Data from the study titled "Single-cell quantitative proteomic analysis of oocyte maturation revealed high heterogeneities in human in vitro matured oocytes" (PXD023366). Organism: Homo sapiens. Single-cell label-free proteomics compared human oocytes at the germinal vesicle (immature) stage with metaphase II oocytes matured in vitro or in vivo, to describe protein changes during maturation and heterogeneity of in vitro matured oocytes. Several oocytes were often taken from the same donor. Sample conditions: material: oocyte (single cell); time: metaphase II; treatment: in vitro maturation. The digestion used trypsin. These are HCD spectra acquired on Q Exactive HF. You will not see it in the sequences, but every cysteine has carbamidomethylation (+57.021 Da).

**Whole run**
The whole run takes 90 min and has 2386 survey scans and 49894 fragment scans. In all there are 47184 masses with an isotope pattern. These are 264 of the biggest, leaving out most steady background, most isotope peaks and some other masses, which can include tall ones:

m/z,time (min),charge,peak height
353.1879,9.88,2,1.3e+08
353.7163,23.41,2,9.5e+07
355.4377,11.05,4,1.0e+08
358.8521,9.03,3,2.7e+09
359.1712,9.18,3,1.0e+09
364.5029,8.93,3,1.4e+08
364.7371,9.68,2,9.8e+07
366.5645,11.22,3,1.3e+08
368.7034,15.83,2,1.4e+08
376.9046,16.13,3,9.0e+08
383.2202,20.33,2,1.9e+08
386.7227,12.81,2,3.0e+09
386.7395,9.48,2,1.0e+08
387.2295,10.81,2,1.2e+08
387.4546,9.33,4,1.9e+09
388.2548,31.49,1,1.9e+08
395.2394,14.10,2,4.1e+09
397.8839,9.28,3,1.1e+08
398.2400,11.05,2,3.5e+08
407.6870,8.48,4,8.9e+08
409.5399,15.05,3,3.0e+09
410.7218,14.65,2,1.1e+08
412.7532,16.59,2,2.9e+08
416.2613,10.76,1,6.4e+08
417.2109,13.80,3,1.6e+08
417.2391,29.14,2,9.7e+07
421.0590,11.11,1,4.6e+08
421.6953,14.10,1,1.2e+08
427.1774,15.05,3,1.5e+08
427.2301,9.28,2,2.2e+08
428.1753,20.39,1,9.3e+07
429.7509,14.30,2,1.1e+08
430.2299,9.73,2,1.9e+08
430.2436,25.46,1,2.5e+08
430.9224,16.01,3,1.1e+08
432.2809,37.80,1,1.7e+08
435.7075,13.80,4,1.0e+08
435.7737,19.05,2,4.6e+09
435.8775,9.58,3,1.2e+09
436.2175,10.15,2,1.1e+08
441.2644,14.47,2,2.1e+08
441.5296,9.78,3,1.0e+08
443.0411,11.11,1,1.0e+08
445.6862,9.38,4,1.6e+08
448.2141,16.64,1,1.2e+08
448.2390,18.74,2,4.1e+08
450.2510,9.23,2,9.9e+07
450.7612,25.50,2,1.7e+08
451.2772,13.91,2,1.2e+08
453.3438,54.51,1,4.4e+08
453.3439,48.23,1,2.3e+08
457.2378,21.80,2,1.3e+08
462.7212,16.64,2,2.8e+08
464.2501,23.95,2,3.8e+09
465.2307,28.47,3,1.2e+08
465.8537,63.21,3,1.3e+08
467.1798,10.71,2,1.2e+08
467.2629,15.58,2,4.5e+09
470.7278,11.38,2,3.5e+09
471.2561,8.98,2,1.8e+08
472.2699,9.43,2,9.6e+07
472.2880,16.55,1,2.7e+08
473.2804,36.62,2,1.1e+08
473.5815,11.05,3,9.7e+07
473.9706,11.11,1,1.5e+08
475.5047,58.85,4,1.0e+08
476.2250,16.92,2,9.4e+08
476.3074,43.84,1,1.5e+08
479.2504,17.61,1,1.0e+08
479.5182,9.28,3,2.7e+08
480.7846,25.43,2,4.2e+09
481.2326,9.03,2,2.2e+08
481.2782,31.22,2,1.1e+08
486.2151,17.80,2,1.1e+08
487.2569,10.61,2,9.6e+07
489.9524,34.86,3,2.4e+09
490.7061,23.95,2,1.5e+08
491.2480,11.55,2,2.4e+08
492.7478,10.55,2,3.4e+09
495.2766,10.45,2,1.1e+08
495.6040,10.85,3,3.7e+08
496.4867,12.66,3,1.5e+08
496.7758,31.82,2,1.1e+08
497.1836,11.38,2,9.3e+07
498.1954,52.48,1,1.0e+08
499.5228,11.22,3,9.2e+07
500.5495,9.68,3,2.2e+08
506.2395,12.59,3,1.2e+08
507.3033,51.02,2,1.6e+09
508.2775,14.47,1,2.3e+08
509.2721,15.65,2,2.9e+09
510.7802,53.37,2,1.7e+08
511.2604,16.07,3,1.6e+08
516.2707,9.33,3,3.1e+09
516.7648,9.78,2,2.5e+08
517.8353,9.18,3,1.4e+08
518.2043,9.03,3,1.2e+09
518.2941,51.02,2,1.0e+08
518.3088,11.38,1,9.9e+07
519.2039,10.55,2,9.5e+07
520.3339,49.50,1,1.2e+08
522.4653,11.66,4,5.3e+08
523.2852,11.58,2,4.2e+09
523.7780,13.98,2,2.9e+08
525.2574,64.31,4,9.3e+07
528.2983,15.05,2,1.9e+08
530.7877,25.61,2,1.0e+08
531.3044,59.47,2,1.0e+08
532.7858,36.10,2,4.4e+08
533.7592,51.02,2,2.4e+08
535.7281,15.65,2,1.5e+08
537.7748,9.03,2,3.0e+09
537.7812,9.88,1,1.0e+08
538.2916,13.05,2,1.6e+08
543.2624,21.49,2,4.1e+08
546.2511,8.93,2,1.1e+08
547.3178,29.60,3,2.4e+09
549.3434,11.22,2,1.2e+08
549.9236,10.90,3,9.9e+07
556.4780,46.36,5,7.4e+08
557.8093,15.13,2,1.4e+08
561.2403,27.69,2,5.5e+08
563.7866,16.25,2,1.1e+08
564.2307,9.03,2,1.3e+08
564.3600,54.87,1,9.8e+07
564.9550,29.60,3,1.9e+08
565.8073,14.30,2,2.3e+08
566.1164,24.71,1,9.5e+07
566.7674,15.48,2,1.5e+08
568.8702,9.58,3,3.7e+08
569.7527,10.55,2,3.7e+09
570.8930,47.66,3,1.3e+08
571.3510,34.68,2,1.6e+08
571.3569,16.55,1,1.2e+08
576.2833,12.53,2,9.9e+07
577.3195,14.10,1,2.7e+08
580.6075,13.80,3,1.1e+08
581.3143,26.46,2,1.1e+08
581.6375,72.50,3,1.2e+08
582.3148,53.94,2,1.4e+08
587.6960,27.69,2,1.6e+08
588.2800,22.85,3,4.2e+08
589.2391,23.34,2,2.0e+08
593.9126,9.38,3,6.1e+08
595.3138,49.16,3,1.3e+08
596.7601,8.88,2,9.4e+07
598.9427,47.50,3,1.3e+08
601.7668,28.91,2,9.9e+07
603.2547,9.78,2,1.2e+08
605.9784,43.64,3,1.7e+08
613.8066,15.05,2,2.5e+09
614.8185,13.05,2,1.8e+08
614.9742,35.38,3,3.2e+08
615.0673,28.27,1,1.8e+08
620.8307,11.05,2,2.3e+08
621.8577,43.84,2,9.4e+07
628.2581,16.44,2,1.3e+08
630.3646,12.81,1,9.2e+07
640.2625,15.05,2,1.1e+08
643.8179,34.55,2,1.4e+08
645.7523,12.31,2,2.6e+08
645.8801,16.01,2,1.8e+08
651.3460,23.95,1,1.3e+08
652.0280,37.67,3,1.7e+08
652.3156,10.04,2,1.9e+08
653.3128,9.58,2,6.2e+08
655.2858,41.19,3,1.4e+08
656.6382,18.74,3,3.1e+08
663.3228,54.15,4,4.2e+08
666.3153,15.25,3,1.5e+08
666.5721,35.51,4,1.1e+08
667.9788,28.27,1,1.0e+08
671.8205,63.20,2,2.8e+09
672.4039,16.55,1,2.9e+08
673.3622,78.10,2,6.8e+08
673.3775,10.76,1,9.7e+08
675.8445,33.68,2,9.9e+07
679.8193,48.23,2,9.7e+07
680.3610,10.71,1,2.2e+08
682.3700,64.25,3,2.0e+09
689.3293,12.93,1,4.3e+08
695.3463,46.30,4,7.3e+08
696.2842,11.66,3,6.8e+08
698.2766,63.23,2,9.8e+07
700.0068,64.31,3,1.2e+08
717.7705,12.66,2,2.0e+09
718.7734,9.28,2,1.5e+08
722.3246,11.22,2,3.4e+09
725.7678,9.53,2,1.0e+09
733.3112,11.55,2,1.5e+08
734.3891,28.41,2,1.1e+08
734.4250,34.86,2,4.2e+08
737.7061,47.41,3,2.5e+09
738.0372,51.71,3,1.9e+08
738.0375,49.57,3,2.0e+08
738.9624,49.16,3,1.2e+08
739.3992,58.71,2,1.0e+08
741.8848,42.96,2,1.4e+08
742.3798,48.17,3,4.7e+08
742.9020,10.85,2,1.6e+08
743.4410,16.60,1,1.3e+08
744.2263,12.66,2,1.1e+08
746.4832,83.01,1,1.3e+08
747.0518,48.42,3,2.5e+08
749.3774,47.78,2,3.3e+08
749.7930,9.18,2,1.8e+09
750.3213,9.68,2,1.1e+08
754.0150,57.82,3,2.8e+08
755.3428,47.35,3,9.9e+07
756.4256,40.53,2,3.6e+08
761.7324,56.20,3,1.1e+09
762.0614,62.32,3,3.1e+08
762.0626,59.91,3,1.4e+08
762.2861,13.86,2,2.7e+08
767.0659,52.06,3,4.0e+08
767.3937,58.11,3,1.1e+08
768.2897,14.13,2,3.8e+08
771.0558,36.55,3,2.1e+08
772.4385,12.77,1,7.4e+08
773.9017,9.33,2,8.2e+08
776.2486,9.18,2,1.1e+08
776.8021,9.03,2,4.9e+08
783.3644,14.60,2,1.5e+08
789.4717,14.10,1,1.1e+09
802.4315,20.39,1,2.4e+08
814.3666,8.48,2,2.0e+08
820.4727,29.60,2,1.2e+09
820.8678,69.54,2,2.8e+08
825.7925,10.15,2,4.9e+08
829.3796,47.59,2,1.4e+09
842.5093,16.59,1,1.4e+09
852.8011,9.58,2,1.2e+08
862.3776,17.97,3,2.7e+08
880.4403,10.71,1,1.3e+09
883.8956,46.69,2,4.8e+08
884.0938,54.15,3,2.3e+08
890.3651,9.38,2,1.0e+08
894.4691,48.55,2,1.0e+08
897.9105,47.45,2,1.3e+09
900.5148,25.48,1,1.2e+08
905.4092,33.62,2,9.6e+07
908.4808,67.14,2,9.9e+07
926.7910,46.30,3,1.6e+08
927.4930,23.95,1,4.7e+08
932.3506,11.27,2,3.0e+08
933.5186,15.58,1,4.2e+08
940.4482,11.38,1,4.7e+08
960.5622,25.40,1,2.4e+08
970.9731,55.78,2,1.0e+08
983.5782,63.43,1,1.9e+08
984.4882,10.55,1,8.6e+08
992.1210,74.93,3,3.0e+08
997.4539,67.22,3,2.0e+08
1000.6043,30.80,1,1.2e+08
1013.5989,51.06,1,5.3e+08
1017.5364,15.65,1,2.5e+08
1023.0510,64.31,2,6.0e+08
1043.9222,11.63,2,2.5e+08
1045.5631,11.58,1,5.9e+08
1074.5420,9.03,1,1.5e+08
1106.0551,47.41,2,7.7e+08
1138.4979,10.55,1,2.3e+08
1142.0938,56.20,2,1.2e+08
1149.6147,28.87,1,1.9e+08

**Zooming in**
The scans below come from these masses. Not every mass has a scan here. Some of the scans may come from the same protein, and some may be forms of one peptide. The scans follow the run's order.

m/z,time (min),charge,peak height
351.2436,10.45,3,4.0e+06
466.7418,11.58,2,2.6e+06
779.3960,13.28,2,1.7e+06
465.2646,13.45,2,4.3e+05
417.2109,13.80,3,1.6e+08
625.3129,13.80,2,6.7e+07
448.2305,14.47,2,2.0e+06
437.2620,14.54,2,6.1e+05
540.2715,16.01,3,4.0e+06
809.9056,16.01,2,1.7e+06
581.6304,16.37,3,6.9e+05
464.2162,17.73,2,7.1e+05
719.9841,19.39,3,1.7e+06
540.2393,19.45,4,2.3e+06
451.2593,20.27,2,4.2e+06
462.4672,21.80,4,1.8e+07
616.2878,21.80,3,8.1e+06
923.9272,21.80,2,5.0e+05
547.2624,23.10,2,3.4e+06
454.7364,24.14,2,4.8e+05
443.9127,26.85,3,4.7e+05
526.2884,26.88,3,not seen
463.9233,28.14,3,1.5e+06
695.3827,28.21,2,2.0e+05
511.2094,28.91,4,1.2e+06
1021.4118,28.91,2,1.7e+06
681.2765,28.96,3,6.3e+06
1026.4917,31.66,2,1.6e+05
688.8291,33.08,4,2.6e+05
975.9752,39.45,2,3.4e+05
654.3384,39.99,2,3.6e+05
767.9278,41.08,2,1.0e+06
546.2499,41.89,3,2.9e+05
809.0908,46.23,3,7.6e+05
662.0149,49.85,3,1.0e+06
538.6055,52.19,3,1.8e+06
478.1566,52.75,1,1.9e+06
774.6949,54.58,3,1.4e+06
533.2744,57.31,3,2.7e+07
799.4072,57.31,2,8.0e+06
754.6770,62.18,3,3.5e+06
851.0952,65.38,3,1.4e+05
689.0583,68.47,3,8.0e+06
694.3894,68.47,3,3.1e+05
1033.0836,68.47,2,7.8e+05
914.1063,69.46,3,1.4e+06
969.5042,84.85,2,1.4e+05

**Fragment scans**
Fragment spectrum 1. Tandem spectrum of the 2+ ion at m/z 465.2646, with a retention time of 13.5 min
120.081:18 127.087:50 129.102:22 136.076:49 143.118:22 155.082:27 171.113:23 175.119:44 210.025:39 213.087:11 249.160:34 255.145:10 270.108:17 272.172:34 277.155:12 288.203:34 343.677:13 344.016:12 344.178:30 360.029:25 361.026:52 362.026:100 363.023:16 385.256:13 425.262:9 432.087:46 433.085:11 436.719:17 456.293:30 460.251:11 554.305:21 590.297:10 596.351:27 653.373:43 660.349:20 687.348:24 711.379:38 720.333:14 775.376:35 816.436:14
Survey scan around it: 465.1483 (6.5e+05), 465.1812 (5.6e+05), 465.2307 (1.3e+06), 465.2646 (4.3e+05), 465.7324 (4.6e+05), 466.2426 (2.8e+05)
Suggested sequence: LYVELHR (confidence 65%) / LYVHIER (confidence 30%)
The fragments do not clearly separate these candidates.
From: UBX domain-containing protein 1 (UBXN1, Q04323), if the peptide is right
Marked peaks (first sequence):
ion	m/z
y(1)	175.119
y(3)	425.262
y(4)	554.305
y(5)	653.373
y(6)	816.436
b(2)	277.155
a(2)	249.160
imm(Y)	136.076

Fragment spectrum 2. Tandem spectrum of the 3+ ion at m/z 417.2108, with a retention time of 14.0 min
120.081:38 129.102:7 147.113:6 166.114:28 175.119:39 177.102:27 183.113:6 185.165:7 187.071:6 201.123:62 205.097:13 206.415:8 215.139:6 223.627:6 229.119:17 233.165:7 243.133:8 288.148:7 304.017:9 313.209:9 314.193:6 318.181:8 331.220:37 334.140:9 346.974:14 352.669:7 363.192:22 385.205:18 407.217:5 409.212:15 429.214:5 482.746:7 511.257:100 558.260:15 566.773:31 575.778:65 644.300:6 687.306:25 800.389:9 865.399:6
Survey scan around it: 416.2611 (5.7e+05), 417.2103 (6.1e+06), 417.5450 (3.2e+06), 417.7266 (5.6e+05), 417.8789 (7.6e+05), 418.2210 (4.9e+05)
Suggested sequence: VEGFLEEDRR (confidence 99%)
From: NACHT, LRR and PYD domains-containing protein 2 (NLRP2, Q9NX02) (or a close relative)
Marked peaks:
ion	m/z
y(1)	175.119
y(2)	331.220
y(2) 2+	166.114
y(3) 2+	223.627
y(4) 2+	288.148
y(5) 2+	352.669
y(6) 2+	409.212
y(7) 2+	482.746
y(8) 2+	511.257
y(9) 2+	575.778
b(2)	229.119
y(2)-H2O	313.209
y(2)-NH3	314.193
y(4)-NH3	558.260
y(5)-NH3	687.306
y(6)-NH3	800.389
y(9)-H2O 2+	566.773
a(2)	201.123
internal GF-CO	177.102
internal EG	187.071
internal GF	205.097
internal LE-CO	215.139
internal LE	243.133
internal GFL	318.181
internal EGF	334.140
imm(F)	120.081

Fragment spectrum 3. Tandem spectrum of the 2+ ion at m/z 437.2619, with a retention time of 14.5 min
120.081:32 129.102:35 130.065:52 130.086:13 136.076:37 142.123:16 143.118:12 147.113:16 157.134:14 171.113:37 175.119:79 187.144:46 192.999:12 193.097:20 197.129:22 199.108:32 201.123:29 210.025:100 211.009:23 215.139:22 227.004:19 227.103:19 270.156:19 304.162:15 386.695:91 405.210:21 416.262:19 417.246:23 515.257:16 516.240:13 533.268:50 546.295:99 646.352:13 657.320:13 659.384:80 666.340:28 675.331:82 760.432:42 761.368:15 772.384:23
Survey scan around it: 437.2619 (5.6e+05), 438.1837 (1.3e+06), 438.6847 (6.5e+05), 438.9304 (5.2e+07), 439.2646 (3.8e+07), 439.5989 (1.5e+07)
Suggested sequence: ITLGVQSR (confidence 98%)
From: Mitochondrial adenyl nucleotide antiporter SLC25A25 (SLC25A25, Q6KCM7)
Marked peaks:
ion	m/z
y(1)	175.119
y(5)	546.295
y(6)	659.384
y(7)	760.432
b(2)	215.139
b(2)-H2O	197.129
a(2)	187.144

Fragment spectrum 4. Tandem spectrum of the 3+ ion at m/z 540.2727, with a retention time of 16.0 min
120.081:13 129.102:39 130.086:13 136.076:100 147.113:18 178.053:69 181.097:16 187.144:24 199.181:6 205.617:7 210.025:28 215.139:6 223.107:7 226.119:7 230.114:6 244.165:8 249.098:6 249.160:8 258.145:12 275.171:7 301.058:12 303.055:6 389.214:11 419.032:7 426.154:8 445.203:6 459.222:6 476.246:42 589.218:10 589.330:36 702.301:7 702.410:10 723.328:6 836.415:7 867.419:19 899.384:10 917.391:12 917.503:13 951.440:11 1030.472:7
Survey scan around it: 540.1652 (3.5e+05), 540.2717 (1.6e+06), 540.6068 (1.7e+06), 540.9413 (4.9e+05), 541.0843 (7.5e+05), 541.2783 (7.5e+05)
Suggested sequence: YCQHLGSALLSNQK (confidence 99%)
From: Isoform 2 of NACHT, LRR and PYD domains-containing protein 7 (NLRP7, Q8WX94-2)
Marked peaks:
ion	m/z
y(1)	147.113
y(2)	275.171
y(3)	389.214
y(4)	476.246
y(5)	589.330
y(6)	702.410
y(9)	917.503
b(4)	589.218
b(5)	702.301
b(8)	917.391
b(9)	1030.472
y(1)-H2O	129.102
y(1)-NH3	130.086
y(2)-NH3	258.145
y(4)-NH3	459.222
y(4)-NH3 2+	230.114
b(8)-H2O	899.384
internal CQH	426.154
imm(Y)	136.076

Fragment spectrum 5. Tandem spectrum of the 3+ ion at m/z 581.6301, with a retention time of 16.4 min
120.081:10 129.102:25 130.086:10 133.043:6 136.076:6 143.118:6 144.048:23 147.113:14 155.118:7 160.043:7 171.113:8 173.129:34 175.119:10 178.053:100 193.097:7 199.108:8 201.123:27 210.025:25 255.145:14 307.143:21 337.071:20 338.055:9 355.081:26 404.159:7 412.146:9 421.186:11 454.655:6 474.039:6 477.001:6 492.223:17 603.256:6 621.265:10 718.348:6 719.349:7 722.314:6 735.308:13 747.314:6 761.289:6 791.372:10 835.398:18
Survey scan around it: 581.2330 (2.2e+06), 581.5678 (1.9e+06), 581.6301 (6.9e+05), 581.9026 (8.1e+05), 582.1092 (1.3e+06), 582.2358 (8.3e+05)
Suggested sequence: unassigned

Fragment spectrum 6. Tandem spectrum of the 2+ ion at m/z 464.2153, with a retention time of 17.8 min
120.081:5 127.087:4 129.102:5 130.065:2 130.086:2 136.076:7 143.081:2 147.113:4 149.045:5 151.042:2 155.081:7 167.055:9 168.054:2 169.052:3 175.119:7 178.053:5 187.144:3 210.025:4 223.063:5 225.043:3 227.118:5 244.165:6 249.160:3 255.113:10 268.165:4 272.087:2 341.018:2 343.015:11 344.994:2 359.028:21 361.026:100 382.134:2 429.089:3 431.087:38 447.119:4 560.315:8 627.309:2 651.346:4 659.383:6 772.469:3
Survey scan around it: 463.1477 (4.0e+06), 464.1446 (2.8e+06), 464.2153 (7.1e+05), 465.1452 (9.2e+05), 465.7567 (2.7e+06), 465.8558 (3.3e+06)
Suggested sequence: unidentified

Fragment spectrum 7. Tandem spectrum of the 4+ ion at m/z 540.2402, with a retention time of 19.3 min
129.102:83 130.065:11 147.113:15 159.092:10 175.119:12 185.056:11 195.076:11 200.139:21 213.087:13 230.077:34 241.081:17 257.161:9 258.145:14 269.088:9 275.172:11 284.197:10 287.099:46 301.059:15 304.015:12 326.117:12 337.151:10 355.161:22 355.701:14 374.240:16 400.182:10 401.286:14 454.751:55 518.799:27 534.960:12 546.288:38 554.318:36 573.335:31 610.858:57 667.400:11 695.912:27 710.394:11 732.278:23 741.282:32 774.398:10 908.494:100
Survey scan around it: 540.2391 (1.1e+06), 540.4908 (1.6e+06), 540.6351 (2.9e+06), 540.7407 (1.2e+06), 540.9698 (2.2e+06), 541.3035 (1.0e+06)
Suggested sequence: EEEEDRDGHTWDIGDVQK (confidence 90%)
From: NACHT, LRR and PYD domains-containing protein 2 (NLRP2, Q9NX02)
Marked peaks:
ion	m/z
y(1)	147.113
y(2)	275.172
y(3)	374.240
y(5)	546.288
y(7)	774.398
y(1)-H2O	129.102
y(2)-H2O	257.161
y(2)-NH3	258.145
b(2)-H2O	241.081
b(12)-H2O 2+	741.282
imm(W)	159.092

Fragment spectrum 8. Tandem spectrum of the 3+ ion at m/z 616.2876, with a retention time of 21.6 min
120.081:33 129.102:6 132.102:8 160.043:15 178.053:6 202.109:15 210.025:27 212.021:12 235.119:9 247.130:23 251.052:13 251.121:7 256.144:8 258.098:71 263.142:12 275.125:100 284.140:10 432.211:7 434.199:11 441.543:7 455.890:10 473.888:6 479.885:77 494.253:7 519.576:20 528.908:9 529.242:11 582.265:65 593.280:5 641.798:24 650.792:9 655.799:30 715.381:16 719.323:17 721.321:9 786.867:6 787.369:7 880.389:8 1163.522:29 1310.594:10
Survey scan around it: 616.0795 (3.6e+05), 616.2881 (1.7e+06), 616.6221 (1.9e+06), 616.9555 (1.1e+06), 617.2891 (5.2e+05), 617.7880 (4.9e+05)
Suggested sequence: HHPWAERPSSHDFMI (confidence 90%)
From: NACHT, LRR and PYD domains-containing protein 2 (NLRP2, Q9NX02)
Marked peaks:
ion	m/z
y(1)	132.102
y(2)	263.142
y(13) 2+	786.867
b(2)	275.125
b(10) 2+	593.280
b(12) 2+	719.323
a(2)	247.130
imm(F)	120.081
y(13) 2+ 13C	787.369

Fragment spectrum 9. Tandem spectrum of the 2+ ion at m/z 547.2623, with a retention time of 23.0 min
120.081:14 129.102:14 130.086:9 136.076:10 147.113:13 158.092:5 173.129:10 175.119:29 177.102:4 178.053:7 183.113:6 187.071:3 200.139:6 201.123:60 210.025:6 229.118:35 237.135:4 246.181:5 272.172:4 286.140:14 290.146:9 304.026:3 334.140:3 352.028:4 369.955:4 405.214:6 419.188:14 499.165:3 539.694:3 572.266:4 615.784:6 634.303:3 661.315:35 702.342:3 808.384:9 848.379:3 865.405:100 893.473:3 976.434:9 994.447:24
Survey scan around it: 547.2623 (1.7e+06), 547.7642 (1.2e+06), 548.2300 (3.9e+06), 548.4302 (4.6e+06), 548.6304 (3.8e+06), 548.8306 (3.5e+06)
Suggested sequence: VEGFLEEDR (confidence 99%)
From: NACHT, LRR and PYD domains-containing protein 2 (NLRP2, Q9NX02) (or a close relative)
Marked peaks:
ion	m/z
y(1)	175.119
y(2)	290.146
y(3)	419.188
y(5)	661.315
y(6)	808.384
y(7)	865.405
y(8)	994.447
b(2)	229.118
b(3)	286.140
y(1)-NH3	158.092
y(7)-NH3	848.379
y(8)-H2O	976.434
a(2)	201.123
internal EG	187.071
internal EGF	334.140
imm(F)	120.081

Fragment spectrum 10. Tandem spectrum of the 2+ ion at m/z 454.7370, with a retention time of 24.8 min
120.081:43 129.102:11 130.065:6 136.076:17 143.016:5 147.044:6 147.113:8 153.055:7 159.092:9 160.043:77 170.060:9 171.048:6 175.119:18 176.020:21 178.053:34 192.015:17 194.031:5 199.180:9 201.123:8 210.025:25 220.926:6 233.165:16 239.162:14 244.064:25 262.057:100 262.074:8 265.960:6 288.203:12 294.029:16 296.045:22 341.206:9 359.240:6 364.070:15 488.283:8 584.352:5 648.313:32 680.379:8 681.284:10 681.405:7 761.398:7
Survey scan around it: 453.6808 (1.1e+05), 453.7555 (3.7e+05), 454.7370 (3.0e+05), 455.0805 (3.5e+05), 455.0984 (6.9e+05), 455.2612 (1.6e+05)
Suggested sequence: FLCEALR (confidence 99%)
From: NACHT, LRR and PYD domains-containing protein 2 (NLRP2, Q9NX02)
Marked peaks:
ion	m/z
y(1)	175.119
y(2)	288.203
y(3)	359.240
y(4)	488.283
y(5)	648.313
y(6)	761.398
a(2)	233.165
imm(F)	120.081

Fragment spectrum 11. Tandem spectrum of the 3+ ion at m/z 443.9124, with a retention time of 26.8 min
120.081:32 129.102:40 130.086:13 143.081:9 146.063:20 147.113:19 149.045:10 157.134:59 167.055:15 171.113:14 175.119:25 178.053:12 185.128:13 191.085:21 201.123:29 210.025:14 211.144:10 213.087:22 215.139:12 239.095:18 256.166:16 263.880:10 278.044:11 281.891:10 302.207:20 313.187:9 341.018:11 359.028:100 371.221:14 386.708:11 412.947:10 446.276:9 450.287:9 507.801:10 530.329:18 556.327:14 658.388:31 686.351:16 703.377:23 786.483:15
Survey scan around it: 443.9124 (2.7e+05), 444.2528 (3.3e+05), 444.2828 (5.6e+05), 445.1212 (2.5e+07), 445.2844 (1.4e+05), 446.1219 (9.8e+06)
Suggested sequence: MSPDIKQELLR (confidence 99%)
From: NACHT, LRR and PYD domains-containing protein 2 (NLRP2, Q9NX02)
Marked peaks:
ion	m/z
y(1)	175.119
y(4)	530.329
y(5)	658.388
y(6)	786.483
y(7) 2+	450.287
y(8) 2+	507.801
y(9) 2+	556.327
y(9) 3+	371.221
a(2)	191.085

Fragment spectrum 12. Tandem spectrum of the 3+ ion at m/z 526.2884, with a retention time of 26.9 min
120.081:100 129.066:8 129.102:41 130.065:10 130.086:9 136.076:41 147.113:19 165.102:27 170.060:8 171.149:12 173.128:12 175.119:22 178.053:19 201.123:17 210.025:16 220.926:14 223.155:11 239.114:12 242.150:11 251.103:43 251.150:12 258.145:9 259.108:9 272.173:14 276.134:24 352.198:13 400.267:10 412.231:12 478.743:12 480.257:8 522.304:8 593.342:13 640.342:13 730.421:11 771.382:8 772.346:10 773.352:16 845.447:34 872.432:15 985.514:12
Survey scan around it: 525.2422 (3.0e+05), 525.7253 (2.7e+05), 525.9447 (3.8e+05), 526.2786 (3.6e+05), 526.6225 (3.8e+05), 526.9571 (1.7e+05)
Suggested sequence: IFQNHRVKFEEK with an M+2 precursor (confidence 25%) / M[Oxidation]EIRVVTLGLDGAGK with an M+2 precursor (confidence 25%)
The fragments do not clearly separate these candidates.
Marked peaks (first sequence):
ion	m/z
y(1)	147.113
y(1)-H2O	129.102
y(1)-NH3	130.086
y(2)-H2O	258.145
imm(F)	120.081

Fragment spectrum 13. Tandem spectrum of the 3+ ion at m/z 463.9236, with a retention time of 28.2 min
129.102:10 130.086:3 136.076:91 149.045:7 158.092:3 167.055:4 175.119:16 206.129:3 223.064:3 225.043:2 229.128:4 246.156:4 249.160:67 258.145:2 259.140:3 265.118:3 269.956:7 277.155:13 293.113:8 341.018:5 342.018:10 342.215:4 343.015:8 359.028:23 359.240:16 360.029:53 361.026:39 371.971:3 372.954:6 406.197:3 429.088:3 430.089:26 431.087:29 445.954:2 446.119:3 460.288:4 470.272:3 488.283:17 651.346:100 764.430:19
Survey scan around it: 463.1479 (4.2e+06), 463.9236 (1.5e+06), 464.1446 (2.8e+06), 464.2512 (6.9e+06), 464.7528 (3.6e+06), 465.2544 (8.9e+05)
Suggested sequence: VKDFHINFLEK (confidence 60%)
From: Alanine aminotransferase 2 (GPT2, Q8TD30), if the peptide is right
Marked peaks:
ion	m/z
y(1)-H2O	129.102
y(1)-NH3	130.086
y(2)-H2O	258.145
Apparently also in the isolation window: YLYEIAR (2+), giving y(1) 175.119, y(2) 246.156, b(2) 277.155, y(3) 359.240, y(4) 488.283, y(5) 651.346, y(6) 764.430

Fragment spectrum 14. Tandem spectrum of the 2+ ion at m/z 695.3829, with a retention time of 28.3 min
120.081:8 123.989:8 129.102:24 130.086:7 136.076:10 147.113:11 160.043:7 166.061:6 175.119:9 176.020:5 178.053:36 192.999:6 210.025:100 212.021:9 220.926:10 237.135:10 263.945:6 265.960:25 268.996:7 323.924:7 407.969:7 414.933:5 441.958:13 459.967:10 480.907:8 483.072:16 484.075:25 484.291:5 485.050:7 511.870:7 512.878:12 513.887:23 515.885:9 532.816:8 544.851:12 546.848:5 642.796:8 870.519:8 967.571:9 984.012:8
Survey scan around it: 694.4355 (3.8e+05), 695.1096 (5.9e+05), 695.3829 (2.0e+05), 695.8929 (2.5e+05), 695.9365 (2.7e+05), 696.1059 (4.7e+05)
Suggested sequence: VKDFHINFLEK (confidence 60%)
From: Alanine aminotransferase 2 (GPT2, Q8TD30), if the peptide is right
Marked peaks:
ion	m/z
y(1)	147.113
y(1)-H2O	129.102
y(1)-NH3	130.086
imm(F)	120.081

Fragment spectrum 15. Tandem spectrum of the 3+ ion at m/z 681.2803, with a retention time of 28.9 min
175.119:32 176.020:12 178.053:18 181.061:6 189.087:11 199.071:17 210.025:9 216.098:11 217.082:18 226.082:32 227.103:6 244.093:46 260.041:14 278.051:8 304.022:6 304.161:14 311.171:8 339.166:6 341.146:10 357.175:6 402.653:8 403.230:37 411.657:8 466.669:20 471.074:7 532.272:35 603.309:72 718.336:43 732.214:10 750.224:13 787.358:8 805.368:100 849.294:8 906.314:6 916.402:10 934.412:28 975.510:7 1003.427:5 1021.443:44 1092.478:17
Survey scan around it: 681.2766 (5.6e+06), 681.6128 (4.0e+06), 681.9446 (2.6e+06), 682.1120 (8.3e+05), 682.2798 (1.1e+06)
Suggested sequence: ENLPENVTASESDAEVER plus an iron(III) ion in place of three protons (+52.911 Da), site not determined (confidence 90%)
From: NACHT, LRR and PYD domains-containing protein 2 (NLRP2, Q9NX02)
Marked peaks:
ion	m/z
y(1)	175.119
y(2)	304.161
y(3)	403.230
y(4)	532.272
y(5)	603.309
y(6)	718.336
y(7)	805.368
y(8)	934.412
y(9)	1021.443
y(10)	1092.478
b(2)	244.093
b(3)	357.175
b(6)	750.224
b(7)	849.294
y(7)-H2O	787.358
y(8)-H2O	916.402
y(9)-H2O	1003.427
b(2)-H2O	226.082
b(3)-H2O	339.166
b(6)-H2O	732.214
a(2)	216.098
internal SE-CO	189.087
internal SE-H2O	199.071
internal SE	217.082

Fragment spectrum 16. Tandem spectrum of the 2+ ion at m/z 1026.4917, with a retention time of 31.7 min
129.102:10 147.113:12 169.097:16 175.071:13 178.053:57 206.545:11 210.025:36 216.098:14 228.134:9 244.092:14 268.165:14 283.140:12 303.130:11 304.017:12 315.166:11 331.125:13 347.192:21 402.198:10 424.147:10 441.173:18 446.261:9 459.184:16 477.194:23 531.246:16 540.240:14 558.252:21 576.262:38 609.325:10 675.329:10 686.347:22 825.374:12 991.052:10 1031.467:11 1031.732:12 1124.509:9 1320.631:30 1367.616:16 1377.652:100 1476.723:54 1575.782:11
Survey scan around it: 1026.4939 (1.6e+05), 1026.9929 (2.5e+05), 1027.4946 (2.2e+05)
Suggested sequence: SSSSQVVGPVQEEEYVAEK (confidence 99%)
From: A-kinase anchor protein 1, mitochondrial (AKAP1, Q92667)
Marked peaks:
ion	m/z
y(1)	147.113
y(3)	347.192
y(4)	446.261
y(5)	609.325
y(9)	1124.509
y(11)	1320.631
y(12)	1377.652
y(13)	1476.723
y(14)	1575.782
b(2)	175.071
b(5)	477.194
b(6)	576.262
b(7)	675.329
y(1)-H2O	129.102
b(3)-H2O	244.092
b(4)-H2O	331.125
b(5)-H2O	459.184
b(6)-H2O	558.252
internal SQ	216.098
internal QV	228.134
internal SSQ	303.130
internal SQV	315.166
internal SSQV	402.198

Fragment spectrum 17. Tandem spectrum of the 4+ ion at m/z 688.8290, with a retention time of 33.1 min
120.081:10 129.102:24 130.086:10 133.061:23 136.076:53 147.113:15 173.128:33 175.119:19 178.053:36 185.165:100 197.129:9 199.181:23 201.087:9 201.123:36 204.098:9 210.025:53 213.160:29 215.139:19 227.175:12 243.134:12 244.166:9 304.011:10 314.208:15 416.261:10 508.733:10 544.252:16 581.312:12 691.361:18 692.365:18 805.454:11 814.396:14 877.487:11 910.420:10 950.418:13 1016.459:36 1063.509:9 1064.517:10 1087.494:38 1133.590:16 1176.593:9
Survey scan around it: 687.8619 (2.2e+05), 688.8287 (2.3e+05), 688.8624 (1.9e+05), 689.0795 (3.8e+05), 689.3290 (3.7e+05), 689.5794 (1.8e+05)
Suggested sequence: LTGPGEASSGVGHSLKNYM[Oxidation]EEDESLK with an M+1 precursor (confidence 35%)
Marked peaks:
ion	m/z
y(1)	147.113
y(19) 2+	1063.509
b(2)	215.139
b(20) 2+	1016.459
y(1)-H2O	129.102
y(1)-NH3	130.086
b(2)-H2O	197.129
a(3)	244.166
imm(Y)	136.076

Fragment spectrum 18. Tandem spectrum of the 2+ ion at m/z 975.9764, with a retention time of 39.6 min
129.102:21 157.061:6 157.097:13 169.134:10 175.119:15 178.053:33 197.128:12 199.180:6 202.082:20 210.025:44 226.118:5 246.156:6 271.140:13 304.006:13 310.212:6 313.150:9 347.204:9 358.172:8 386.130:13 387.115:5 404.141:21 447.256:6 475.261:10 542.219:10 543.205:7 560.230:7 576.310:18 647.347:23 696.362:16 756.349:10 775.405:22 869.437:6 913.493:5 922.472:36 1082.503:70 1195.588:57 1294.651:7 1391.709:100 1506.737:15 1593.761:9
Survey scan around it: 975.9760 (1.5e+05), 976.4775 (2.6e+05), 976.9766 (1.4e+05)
Suggested sequence: GVNSSDPVLCFQATQTAR (confidence 99%)
From: Importin subunit alpha-8 (KPNA7, A9QM74)
Marked peaks:
ion	m/z
y(1)	175.119
y(2)	246.156
y(3)	347.204
y(4)	475.261
y(5)	576.310
y(6)	647.347
y(7)	775.405
y(8)	922.472
y(9)	1082.503
y(10)	1195.588
y(11)	1294.651
y(12)	1391.709
y(12) 2+	696.362
y(13)	1506.737
y(14)	1593.761
b(2)	157.097
b(3)	271.140
b(4)	358.172
b(6)	560.230
b(8)	756.349
b(9)	869.437
b(6)-H2O	542.219
b(6)-NH3	543.205
a(2)	129.102
internal PV-CO	169.134
internal PV	197.128
internal NS	202.082
internal PVL	310.212
internal NSSD	404.141

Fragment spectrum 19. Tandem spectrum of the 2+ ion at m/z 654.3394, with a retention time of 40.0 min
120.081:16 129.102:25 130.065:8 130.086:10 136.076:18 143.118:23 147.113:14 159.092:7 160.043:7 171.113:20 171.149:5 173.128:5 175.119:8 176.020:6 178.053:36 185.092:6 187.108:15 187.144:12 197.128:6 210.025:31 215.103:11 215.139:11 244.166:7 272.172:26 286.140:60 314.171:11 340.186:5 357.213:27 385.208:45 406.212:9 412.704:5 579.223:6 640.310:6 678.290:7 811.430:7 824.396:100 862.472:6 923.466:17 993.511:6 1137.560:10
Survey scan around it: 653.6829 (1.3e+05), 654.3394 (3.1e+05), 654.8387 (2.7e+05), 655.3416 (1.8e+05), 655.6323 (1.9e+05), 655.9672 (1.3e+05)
Suggested sequence: AVDVVPSSFCVK (confidence 99%)
From: NACHT, LRR and PYD domains-containing protein 2 (NLRP2, Q9NX02)
Marked peaks:
ion	m/z
y(1)	147.113
y(3)	406.212
y(5)	640.310
y(7)	824.396
y(7) 2+	412.704
y(8)	923.466
y(10)	1137.560
b(2)	171.113
b(3)	286.140
b(4)	385.208
y(1)-H2O	129.102
y(1)-NH3	130.086
a(2)	143.118
a(4)	357.213
internal PS	185.092
internal VD-CO	187.108
internal VP	197.128
internal VD	215.103
internal VDV	314.171
internal PSSFC	579.223
internal PSSFCV	678.290
imm(F)	120.081

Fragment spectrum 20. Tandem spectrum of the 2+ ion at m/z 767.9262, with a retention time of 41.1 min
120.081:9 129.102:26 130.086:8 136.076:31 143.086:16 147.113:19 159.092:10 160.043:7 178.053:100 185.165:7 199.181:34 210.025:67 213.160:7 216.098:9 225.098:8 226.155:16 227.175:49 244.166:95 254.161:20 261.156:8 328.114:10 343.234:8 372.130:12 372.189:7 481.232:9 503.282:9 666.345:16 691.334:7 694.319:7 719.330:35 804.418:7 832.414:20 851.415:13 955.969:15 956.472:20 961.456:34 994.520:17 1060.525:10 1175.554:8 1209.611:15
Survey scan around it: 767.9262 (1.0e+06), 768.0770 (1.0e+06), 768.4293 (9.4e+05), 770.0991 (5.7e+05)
Suggested sequence: LLVSQGASIYIENK (confidence 99%)
From: 26S proteasome non-ATPase regulatory subunit 10 (PSMD10, O75832)
Marked peaks:
ion	m/z
y(1)	147.113
y(2)	261.156
y(4)	503.282
y(5)	666.345
y(9)	994.520
y(11)	1209.611
b(2)	227.175
y(1)-H2O	129.102
y(1)-NH3	130.086
y(3)-H2O	372.189
a(2)	199.181
internal GAS	216.098
imm(Y)	136.076

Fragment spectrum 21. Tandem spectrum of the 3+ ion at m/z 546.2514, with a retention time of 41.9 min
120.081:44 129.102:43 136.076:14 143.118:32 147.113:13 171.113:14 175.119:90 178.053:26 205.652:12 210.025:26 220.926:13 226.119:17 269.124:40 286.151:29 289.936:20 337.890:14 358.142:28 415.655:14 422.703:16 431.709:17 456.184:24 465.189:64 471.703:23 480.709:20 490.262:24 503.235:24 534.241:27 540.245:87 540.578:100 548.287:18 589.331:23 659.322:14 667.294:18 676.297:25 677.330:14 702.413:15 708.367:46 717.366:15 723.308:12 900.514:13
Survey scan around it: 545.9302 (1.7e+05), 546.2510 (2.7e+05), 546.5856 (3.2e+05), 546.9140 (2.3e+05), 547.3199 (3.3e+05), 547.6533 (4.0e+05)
Suggested sequence: ERPPLDVDEMLER, carrying a potassium ion in place of a proton (+37.956 Da) at an undetermined site (confidence 90%)
From: NACHT, LRR and PYD domains-containing protein 2 (NLRP2, Q9NX02)
Marked peaks:
ion	m/z
y(1)	175.119
y(4)	548.287
y(5)	677.330
y(6) 2+	415.655
y(7) 2+	465.189
y(11) 2+	676.297
y(12) 3+	503.235
b(2)	286.151
b(6)	708.367
b(8) 2+	480.709
b(11) 2+	667.294
y(5)-H2O	659.322
y(7)-H2O 2+	456.184
b(2)-NH3	269.124
b(8)-H2O 2+	471.703
b(12)-NH3 2+	723.308
precursor-H2O 3+	540.245
precursor-NH3 3+	540.578

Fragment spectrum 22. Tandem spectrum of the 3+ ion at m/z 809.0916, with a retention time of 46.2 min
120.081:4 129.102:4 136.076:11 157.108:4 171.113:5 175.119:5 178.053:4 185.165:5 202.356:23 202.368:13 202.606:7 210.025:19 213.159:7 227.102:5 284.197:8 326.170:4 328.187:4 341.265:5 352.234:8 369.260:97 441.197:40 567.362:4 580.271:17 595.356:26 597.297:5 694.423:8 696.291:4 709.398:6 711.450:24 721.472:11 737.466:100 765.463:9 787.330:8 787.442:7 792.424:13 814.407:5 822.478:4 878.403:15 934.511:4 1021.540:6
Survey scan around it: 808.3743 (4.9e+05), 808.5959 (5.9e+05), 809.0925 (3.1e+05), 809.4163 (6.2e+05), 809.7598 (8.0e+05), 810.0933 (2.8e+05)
Suggested sequence: LRNPDLIQAGYYSFGLANEKR (confidence 90%)
From: NACHT, LRR and PYD domains-containing protein 2 (NLRP2, Q9NX02)
Marked peaks:
ion	m/z
y(1)	175.119
y(7)	787.442
y(8)	934.511
y(9)	1021.540
b(6)	709.398
b(7)	822.478
y(1)-H2O	157.108
imm(F)	120.081
imm(Y)	136.076

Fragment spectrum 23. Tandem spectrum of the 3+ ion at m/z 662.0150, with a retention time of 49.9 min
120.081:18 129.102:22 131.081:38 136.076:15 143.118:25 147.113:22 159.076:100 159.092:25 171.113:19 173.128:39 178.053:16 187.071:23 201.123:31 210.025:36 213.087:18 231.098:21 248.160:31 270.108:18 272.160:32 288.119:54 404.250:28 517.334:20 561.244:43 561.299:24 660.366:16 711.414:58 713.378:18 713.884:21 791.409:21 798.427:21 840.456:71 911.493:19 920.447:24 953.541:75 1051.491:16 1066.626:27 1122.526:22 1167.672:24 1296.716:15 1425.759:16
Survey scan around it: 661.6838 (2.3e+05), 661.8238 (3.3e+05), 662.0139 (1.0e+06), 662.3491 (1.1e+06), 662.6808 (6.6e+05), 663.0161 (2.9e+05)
Suggested sequence: TGETGIEETILEGHLGVTK (confidence 99%)
From: Ubiquitin carboxyl-terminal hydrolase 9X (USP9X, Q93008)
Marked peaks:
ion	m/z
y(1)	147.113
y(2)	248.160
y(4)	404.250
y(5)	517.334
y(7)	711.414
y(8)	840.456
y(9)	953.541
y(10)	1066.626
y(11)	1167.672
y(12)	1296.716
y(13)	1425.759
y(13) 2+	713.378
y(15) 2+	798.427
b(2)	159.076
b(3)	288.119
y(1)-H2O	129.102
b(3)-H2O	270.108
a(2)	131.081
internal GI-CO	143.118
internal GI	171.113
internal VT-CO	173.128
internal GE	187.071
internal VT	201.123
internal ET-H2O	213.087
internal ET	231.098
internal TGI	272.160
y(13) 2+ 13C	713.884

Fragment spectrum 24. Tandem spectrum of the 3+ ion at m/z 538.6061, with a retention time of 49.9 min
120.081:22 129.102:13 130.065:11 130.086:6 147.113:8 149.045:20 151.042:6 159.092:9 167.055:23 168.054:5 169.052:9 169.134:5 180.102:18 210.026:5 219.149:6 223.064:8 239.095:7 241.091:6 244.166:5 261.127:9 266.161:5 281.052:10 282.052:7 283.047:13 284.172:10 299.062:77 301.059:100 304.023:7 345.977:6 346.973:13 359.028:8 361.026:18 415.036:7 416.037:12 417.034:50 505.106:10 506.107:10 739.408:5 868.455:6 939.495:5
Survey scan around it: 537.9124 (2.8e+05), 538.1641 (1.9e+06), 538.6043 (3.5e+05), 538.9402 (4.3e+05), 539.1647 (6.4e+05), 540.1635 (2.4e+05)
Suggested sequence: LM[Oxidation]LDWAEDNLIHK (confidence 90%)
From: NACHT, LRR and PYD domains-containing protein 2 (NLRP2, Q9NX02)
Marked peaks:
ion	m/z
y(1)	147.113
y(2)	284.172
y(6)	739.408
y(7)	868.455
y(8)	939.495
b(2)	261.127
y(1)-H2O	129.102
y(1)-NH3	130.086
y(2)-H2O	266.161
imm(W)	159.092

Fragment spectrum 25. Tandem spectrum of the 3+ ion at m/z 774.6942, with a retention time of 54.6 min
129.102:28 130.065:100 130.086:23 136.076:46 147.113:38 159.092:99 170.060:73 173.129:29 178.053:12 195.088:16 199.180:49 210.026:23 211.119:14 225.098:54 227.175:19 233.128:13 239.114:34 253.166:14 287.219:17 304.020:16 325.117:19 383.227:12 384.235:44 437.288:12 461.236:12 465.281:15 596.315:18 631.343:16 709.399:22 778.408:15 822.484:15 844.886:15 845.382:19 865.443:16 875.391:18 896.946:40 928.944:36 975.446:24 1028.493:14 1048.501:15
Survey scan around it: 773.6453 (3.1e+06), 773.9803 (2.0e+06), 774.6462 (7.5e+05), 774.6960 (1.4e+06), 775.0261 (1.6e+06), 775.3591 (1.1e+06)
Suggested sequence: LRNPDLIQAGYYSFGLANEK, carrying an iron(III) ion in place of three protons (+52.911 Da) at an undetermined site (confidence 40%)
From: NACHT, LRR and PYD domains-containing protein 2 (NLRP2, Q9NX02), if the peptide is right
Marked peaks:
ion	m/z
y(1)	147.113
y(4)	461.236
y(6)	631.343
y(7)	778.408
y(8)	865.443
y(9)	1028.493
b(3)	384.235
b(5) 2+	325.117
b(7)	875.391
y(1)-H2O	129.102
y(1)-NH3	130.086
b(2)-NH3	253.166
imm(Y)	136.076

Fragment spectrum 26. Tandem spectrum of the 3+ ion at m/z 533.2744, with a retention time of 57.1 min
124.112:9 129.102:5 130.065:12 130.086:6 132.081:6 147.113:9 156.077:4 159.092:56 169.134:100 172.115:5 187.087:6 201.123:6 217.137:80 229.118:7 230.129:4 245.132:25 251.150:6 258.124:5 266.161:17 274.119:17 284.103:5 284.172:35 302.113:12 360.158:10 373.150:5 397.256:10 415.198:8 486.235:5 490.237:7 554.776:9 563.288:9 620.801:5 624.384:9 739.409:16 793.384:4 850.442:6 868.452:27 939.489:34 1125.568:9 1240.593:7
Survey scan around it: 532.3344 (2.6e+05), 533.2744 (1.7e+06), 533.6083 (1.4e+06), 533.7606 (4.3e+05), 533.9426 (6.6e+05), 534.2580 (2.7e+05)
Relative to scan 24, the neutral mass is about 16.00 Da lighter. Shared peaks include that scan's y(1), y(2), y(6), y(7) and y(8). Shifted by that mass: that scan's b(2) to 245.132.
Suggested sequence: LMLDWAEDNLIHK (confidence 99%)
From: NACHT, LRR and PYD domains-containing protein 2 (NLRP2, Q9NX02)
Marked peaks:
ion	m/z
y(1)	147.113
y(2)	284.172
y(3)	397.256
y(5)	624.384
y(6)	739.409
y(7)	868.452
y(8)	939.489
y(9)	1125.568
y(9) 2+	563.288
y(10)	1240.593
y(10) 2+	620.801
b(2)	245.132
y(1)-H2O	129.102
y(1)-NH3	130.086
y(2)-H2O	266.161
y(7)-H2O	850.442
y(9)-NH3 2+	554.776
a(2)	217.137
internal LD-CO	201.123
internal LD	229.118
internal WA-CO	230.129
internal IH	251.150
internal WA	258.124
internal DW-CO	274.119
internal DW	302.113
internal MLD	360.158
internal DWA	373.150
internal LDW	415.198
internal LDWA	486.235
imm(W)	159.092

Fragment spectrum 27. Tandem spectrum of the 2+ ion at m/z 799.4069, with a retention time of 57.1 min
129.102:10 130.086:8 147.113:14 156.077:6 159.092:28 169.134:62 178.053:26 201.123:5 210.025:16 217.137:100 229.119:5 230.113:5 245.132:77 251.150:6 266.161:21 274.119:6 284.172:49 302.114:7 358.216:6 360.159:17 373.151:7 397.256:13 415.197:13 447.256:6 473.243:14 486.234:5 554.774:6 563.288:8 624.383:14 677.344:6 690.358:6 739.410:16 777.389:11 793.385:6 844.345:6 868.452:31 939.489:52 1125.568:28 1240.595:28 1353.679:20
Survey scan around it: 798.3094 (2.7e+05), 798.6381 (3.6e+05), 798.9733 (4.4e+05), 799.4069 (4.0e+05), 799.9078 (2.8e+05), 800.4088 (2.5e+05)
Same neutral mass as scan 26, at another charge and at about the same time. The peaks in common include that scan's y(3), y(5), y(6), y(7), y(8), y(9), y(9) 2+ and y(10).
Suggested sequence: LMLDWAEDNLIHK (confidence 99%)
From: NACHT, LRR and PYD domains-containing protein 2 (NLRP2, Q9NX02)
Marked peaks:
ion	m/z
y(1)	147.113
y(2)	284.172
y(3)	397.256
y(5)	624.383
y(6)	739.410
y(7)	868.452
y(8)	939.489
y(9)	1125.568
y(9) 2+	563.288
y(10)	1240.595
y(11)	1353.679
y(11) 2+	677.344
b(2)	245.132
b(3)	358.216
b(4)	473.243
y(1)-H2O	129.102
y(1)-NH3	130.086
y(2)-H2O	266.161
y(9)-NH3 2+	554.774
a(2)	217.137
internal LD-CO	201.123
internal LD	229.119
internal IH	251.150
internal DW-CO	274.119
internal DW	302.114
internal MLD	360.159
internal DWA	373.151
internal LDW	415.197
internal LDWA	486.234
imm(W)	159.092

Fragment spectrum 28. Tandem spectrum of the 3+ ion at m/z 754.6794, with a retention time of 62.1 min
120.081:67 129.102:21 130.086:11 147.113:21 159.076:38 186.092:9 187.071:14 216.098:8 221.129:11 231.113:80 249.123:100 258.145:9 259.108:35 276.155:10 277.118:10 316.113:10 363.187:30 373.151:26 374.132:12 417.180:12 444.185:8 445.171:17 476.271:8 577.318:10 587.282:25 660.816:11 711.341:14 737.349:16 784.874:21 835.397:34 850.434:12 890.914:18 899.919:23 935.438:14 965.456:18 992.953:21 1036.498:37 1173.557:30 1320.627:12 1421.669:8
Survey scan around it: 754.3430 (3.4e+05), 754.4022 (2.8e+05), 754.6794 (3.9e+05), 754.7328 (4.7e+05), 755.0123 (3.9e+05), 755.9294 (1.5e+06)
Suggested sequence: unassigned

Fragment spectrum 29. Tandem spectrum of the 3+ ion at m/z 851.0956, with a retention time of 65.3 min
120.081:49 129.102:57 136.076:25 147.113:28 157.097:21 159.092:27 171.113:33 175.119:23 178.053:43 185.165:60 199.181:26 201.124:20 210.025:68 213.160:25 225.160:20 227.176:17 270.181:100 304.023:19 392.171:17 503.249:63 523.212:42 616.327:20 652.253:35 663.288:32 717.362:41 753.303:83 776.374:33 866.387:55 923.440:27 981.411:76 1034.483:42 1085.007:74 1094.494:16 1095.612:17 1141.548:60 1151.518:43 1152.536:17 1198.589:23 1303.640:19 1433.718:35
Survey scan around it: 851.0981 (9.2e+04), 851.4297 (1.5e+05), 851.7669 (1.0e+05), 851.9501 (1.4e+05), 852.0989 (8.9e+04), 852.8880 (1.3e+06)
Suggested sequence: GVILTSDRPGVFSAGLDLTEMCGR (confidence 99%)
From: Enoyl-CoA delta isomerase 1, mitochondrial (ECI1, P42126)
Marked peaks:
ion	m/z
y(1)	175.119
y(3)	392.171
y(4)	523.212
y(5)	652.253
y(6)	753.303
y(7)	866.387
y(8)	981.411
y(9)	1094.494
y(10)	1151.518
y(19) 2+	1034.483
y(20) 2+	1085.007
y(21) 2+	1141.548
b(2)	157.097
b(3)	270.181
b(11)	1095.612
a(2)	129.102
internal GL	171.113
internal VI-CO	185.165
internal IL-CO	199.181
internal VI	213.160
internal IL	227.176
imm(F)	120.081

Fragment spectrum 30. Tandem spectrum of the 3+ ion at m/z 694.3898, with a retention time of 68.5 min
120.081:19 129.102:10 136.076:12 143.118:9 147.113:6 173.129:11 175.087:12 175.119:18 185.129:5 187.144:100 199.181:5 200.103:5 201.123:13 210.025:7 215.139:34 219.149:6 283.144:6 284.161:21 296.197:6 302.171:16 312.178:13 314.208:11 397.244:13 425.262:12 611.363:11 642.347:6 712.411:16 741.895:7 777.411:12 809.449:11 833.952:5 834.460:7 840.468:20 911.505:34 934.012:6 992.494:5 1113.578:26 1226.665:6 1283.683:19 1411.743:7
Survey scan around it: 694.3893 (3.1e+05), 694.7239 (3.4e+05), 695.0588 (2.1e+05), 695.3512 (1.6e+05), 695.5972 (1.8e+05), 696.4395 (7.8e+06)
Suggested sequence: TLSLLAAQGLW[Oxidation]AQTSVLHR (confidence 90%)
From: NACHT, LRR and PYD domains-containing protein 2 (NLRP2, Q9NX02)
Marked peaks:
ion	m/z
y(1)	175.119
y(2)	312.178
y(3)	425.262
y(5)	611.363
y(6)	712.411
y(7)	840.468
y(8)	911.505
y(9)	1113.578
y(10)	1226.665
y(11)	1283.683
y(11) 2+	642.347
y(12)	1411.743
y(13) 2+	741.895
y(14) 2+	777.411
y(15) 2+	833.952
y(17) 2+	934.012
b(2)	215.139
b(3)	302.171
b(3)-H2O	284.161
b(4)-H2O	397.244
a(2)	187.144
internal LS-CO	173.129
internal LA	185.129
internal AQ	200.103
internal LS	201.123
internal LSL-H2O	296.197
internal LSL	314.208
y(15) 2+ 13C	834.460

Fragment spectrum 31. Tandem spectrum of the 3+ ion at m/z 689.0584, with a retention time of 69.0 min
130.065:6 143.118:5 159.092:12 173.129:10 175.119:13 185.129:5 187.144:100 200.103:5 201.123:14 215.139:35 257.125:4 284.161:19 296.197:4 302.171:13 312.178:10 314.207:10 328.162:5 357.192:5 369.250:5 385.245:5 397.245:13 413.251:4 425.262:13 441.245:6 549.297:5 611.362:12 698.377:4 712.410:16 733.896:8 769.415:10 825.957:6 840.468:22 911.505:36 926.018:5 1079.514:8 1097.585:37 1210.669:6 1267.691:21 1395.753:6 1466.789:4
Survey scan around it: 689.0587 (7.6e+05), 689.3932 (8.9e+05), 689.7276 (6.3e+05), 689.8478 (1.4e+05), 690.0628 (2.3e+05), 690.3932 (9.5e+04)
Relative to scan 30, the neutral mass is about 15.99 Da lighter. Shared peaks include scan 30's b(3), y(1), y(2), y(3), y(5), y(6), y(7) and y(8). Moved by the same mass, divided by the ion's charge: that scan's y(9) to 1097.585, y(10) to 1210.669, y(11) to 1267.691, y(12) to 1395.753, y(13) 2+ to 733.896.
Suggested sequence: TLSLLAAQGLWAQTSVLHR (confidence 99%)
From: NACHT, LRR and PYD domains-containing protein 2 (NLRP2, Q9NX02)
Marked peaks:
ion	m/z
y(1)	175.119
y(2)	312.178
y(3)	425.262
y(5)	611.362
y(6)	712.410
y(7)	840.468
y(8)	911.505
y(9)	1097.585
y(9) 2+	549.297
y(10)	1210.669
y(11)	1267.691
y(12)	1395.753
y(12) 2+	698.377
y(13)	1466.789
y(13) 2+	733.896
y(14) 2+	769.415
y(15) 2+	825.957
y(17) 2+	926.018
b(2)	215.139
b(3)	302.171
b(3)-H2O	284.161
b(4)-H2O	397.245
a(2)	187.144
internal LS-CO	173.129
internal LA	185.129
internal AQ	200.103
internal LS	201.123
internal AQG	257.125
internal LSL-H2O	296.197
internal LSL	314.207
internal AAQG	328.162
internal GLW	357.192
internal LLAA	369.250
internal SLLA	385.245
imm(W)	159.092

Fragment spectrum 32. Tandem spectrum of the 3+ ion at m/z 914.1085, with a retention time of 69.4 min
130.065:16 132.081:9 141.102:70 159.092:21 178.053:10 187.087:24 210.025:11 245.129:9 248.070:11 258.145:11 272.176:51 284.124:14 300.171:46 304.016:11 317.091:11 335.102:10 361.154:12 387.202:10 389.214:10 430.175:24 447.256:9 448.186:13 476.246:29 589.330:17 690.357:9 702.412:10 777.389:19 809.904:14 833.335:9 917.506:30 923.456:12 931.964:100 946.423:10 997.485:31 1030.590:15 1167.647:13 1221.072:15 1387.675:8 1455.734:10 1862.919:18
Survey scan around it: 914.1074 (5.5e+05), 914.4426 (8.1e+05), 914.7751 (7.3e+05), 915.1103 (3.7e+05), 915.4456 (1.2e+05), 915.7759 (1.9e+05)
Relative to scan 4, this peptide measures about 1121.51 Da heavier. Shared peaks include that scan's y(3), y(4), y(5), y(6) and y(9).
Suggested sequence: LWSCSLMPFYCQHLGSALLSNQK (confidence 99%)
From: Isoform 2 of NACHT, LRR and PYD domains-containing protein 7 (NLRP7, Q8WX94-2)
Marked peaks:
ion	m/z
y(3)	389.214
y(4)	476.246
y(5)	589.330
y(6)	702.412
y(9)	917.506
y(10)	1030.590
y(11)	1167.647
y(13)	1455.734
y(14) 2+	809.904
y(16)	1862.919
y(16) 2+	931.964
y(17) 2+	997.485
y(21) 2+	1221.072
b(2)	300.171
b(3)	387.202
y(2)-NH3	258.145
y(16)-NH3 2+	923.456
a(2)	272.176
internal PF	245.129
internal SC	248.070
internal SCS-H2O	317.091
internal SCS	335.102
internal CSL	361.154
internal SCSL	448.186
internal PFYCQH	833.335
imm(W)	159.092

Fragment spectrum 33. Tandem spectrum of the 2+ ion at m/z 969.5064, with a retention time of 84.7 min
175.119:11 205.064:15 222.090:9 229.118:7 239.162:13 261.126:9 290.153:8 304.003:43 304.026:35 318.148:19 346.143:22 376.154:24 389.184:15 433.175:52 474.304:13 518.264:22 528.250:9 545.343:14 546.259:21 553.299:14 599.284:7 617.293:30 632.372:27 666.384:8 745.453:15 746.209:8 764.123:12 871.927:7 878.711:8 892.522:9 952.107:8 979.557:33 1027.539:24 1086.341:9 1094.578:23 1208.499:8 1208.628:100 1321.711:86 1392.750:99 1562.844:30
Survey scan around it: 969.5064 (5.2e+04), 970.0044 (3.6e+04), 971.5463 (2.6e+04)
Suggested sequence: DLM[Oxidation]GLAINDSFLSASLVR (confidence 99%)
From: NACHT, LRR and PYD domains-containing protein 2 (NLRP2, Q9NX02)
Marked peaks:
ion	m/z
y(1)	175.119
y(4)	474.304
y(5)	545.343
y(6)	632.372
y(7)	745.453
y(8)	892.522
y(9)	979.557
y(10)	1094.578
y(11)	1208.628
y(12)	1321.711
y(13)	1392.750
y(15)	1562.844
b(2)	229.118
b(3)	376.154
b(4)	433.175
b(5)	546.259
b(6)	617.293
b(5)-H2O	528.250
b(6)-CH4SO	553.299
b(6)-H2O	599.284
b(7)-CH4SO	666.384
a(5)	518.264
internal M[Oxidation]G	205.064
internal LM[Oxidation]	261.126
internal LM[Oxidation]G	318.148
internal M[Oxidation]GLA	389.184

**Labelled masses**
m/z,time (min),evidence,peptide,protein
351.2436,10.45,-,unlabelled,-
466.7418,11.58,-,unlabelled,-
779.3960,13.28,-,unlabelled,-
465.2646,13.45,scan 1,LYVELHR (uncertain),"UBXN1, if the peptide is right"
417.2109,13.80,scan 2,VEGFLEEDRR,NLRP2 (or a close relative)
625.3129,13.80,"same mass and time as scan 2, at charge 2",VEGFLEEDRR,NLRP2 (or a close relative)
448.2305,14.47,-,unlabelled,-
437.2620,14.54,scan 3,ITLGVQSR,SLC25A25
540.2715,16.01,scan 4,YCQHLGSALLSNQK,NLRP7
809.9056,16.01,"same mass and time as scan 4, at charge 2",YCQHLGSALLSNQK,NLRP7
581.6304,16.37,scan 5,unlabelled,-
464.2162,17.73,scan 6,unlabelled,-
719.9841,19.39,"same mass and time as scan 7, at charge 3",EEEEDRDGHTWDIGDVQK,NLRP2
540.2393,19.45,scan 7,EEEEDRDGHTWDIGDVQK,NLRP2
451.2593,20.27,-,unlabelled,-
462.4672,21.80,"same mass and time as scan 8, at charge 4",HHPWAERPSSHDFMI,NLRP2
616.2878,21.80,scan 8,HHPWAERPSSHDFMI,NLRP2
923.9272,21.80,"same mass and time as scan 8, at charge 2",HHPWAERPSSHDFMI,NLRP2
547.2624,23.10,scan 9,VEGFLEEDR,NLRP2 (or a close relative)
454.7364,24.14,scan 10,FLCEALR,NLRP2
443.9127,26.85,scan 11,MSPDIKQELLR,NLRP2
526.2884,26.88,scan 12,IFQNHRVKFEEK with an M+2 precursor (only a guess),-
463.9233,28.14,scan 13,VKDFHINFLEK (uncertain),"GPT2, if the peptide is right"
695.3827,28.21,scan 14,VKDFHINFLEK (uncertain),"GPT2, if the peptide is right"
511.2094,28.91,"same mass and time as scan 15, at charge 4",ENLPENVTASESDAEVER + an iron(III) ion in place of three protons (+52.911 Da) (site open),NLRP2
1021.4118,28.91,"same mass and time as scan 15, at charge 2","ENLPENVTASESDAEVER, carrying an iron(III) ion in place of three protons (+52.911 Da) at an undetermined site",NLRP2
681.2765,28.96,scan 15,"ENLPENVTASESDAEVER, carrying an iron(III) ion in place of three protons (+52.911 Da) at an undetermined site",NLRP2
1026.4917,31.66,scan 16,SSSSQVVGPVQEEEYVAEK,AKAP1
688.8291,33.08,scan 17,LTGPGEASSGVGHSLKNYM[Oxidation]EEDESLK with an M+1 precursor (only a guess),-
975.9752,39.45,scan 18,GVNSSDPVLCFQATQTAR,KPNA7
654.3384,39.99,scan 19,AVDVVPSSFCVK,NLRP2
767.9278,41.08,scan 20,LLVSQGASIYIENK,PSMD10
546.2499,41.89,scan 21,ERPPLDVDEMLER with a potassium ion in place of a proton (+37.956 Da); the site is not settled,NLRP2
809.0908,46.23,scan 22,LRNPDLIQAGYYSFGLANEKR,NLRP2
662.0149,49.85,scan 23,TGETGIEETILEGHLGVTK,USP9X
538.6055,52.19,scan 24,LM[Oxidation]LDWAEDNLIHK,NLRP2
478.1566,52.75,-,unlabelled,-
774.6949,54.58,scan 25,LRNPDLIQAGYYSFGLANEK + an iron(III) ion in place of three protons (+52.911 Da) (site open) (only a guess),"NLRP2, if the peptide is right"
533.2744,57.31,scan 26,LMLDWAEDNLIHK,NLRP2
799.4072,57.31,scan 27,LMLDWAEDNLIHK,NLRP2
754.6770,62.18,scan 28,unlabelled,-
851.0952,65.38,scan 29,GVILTSDRPGVFSAGLDLTEMCGR,ECI1
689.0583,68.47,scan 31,TLSLLAAQGLWAQTSVLHR,NLRP2
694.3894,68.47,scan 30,TLSLLAAQGLW[Oxidation]AQTSVLHR,NLRP2
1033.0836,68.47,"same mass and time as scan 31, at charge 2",TLSLLAAQGLWAQTSVLHR,NLRP2
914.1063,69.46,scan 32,LWSCSLMPFYCQHLGSALLSNQK,NLRP7
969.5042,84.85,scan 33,DLM[Oxidation]GLAINDSFLSASLVR,NLRP2

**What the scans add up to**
- Scans 2, 7, 8, 9, 10, 11, 15, 19, 21, 22, 24, 26, 27, 30, 31 and 33: 13 peptides of NACHT, LRR and PYD domains-containing protein 2 (NLRP2, Q9NX02). These scans cover residues 114-126, 226-238, 356-365, 449-467, 520-537, 545-565, 577-587, 634-645, 660-677, 700-717, 944-950 and 1048-1062 of its 1062 residues. 2 of the peptides could also come from a close relative. Scan 25 may belong here too.
- Scans 4 and 32: 2 peptides of Isoform 2 of NACHT, LRR and PYD domains-containing protein 7 (NLRP7, Q8WX94-2). These scans cover residues 910-932 of its 1009 residues.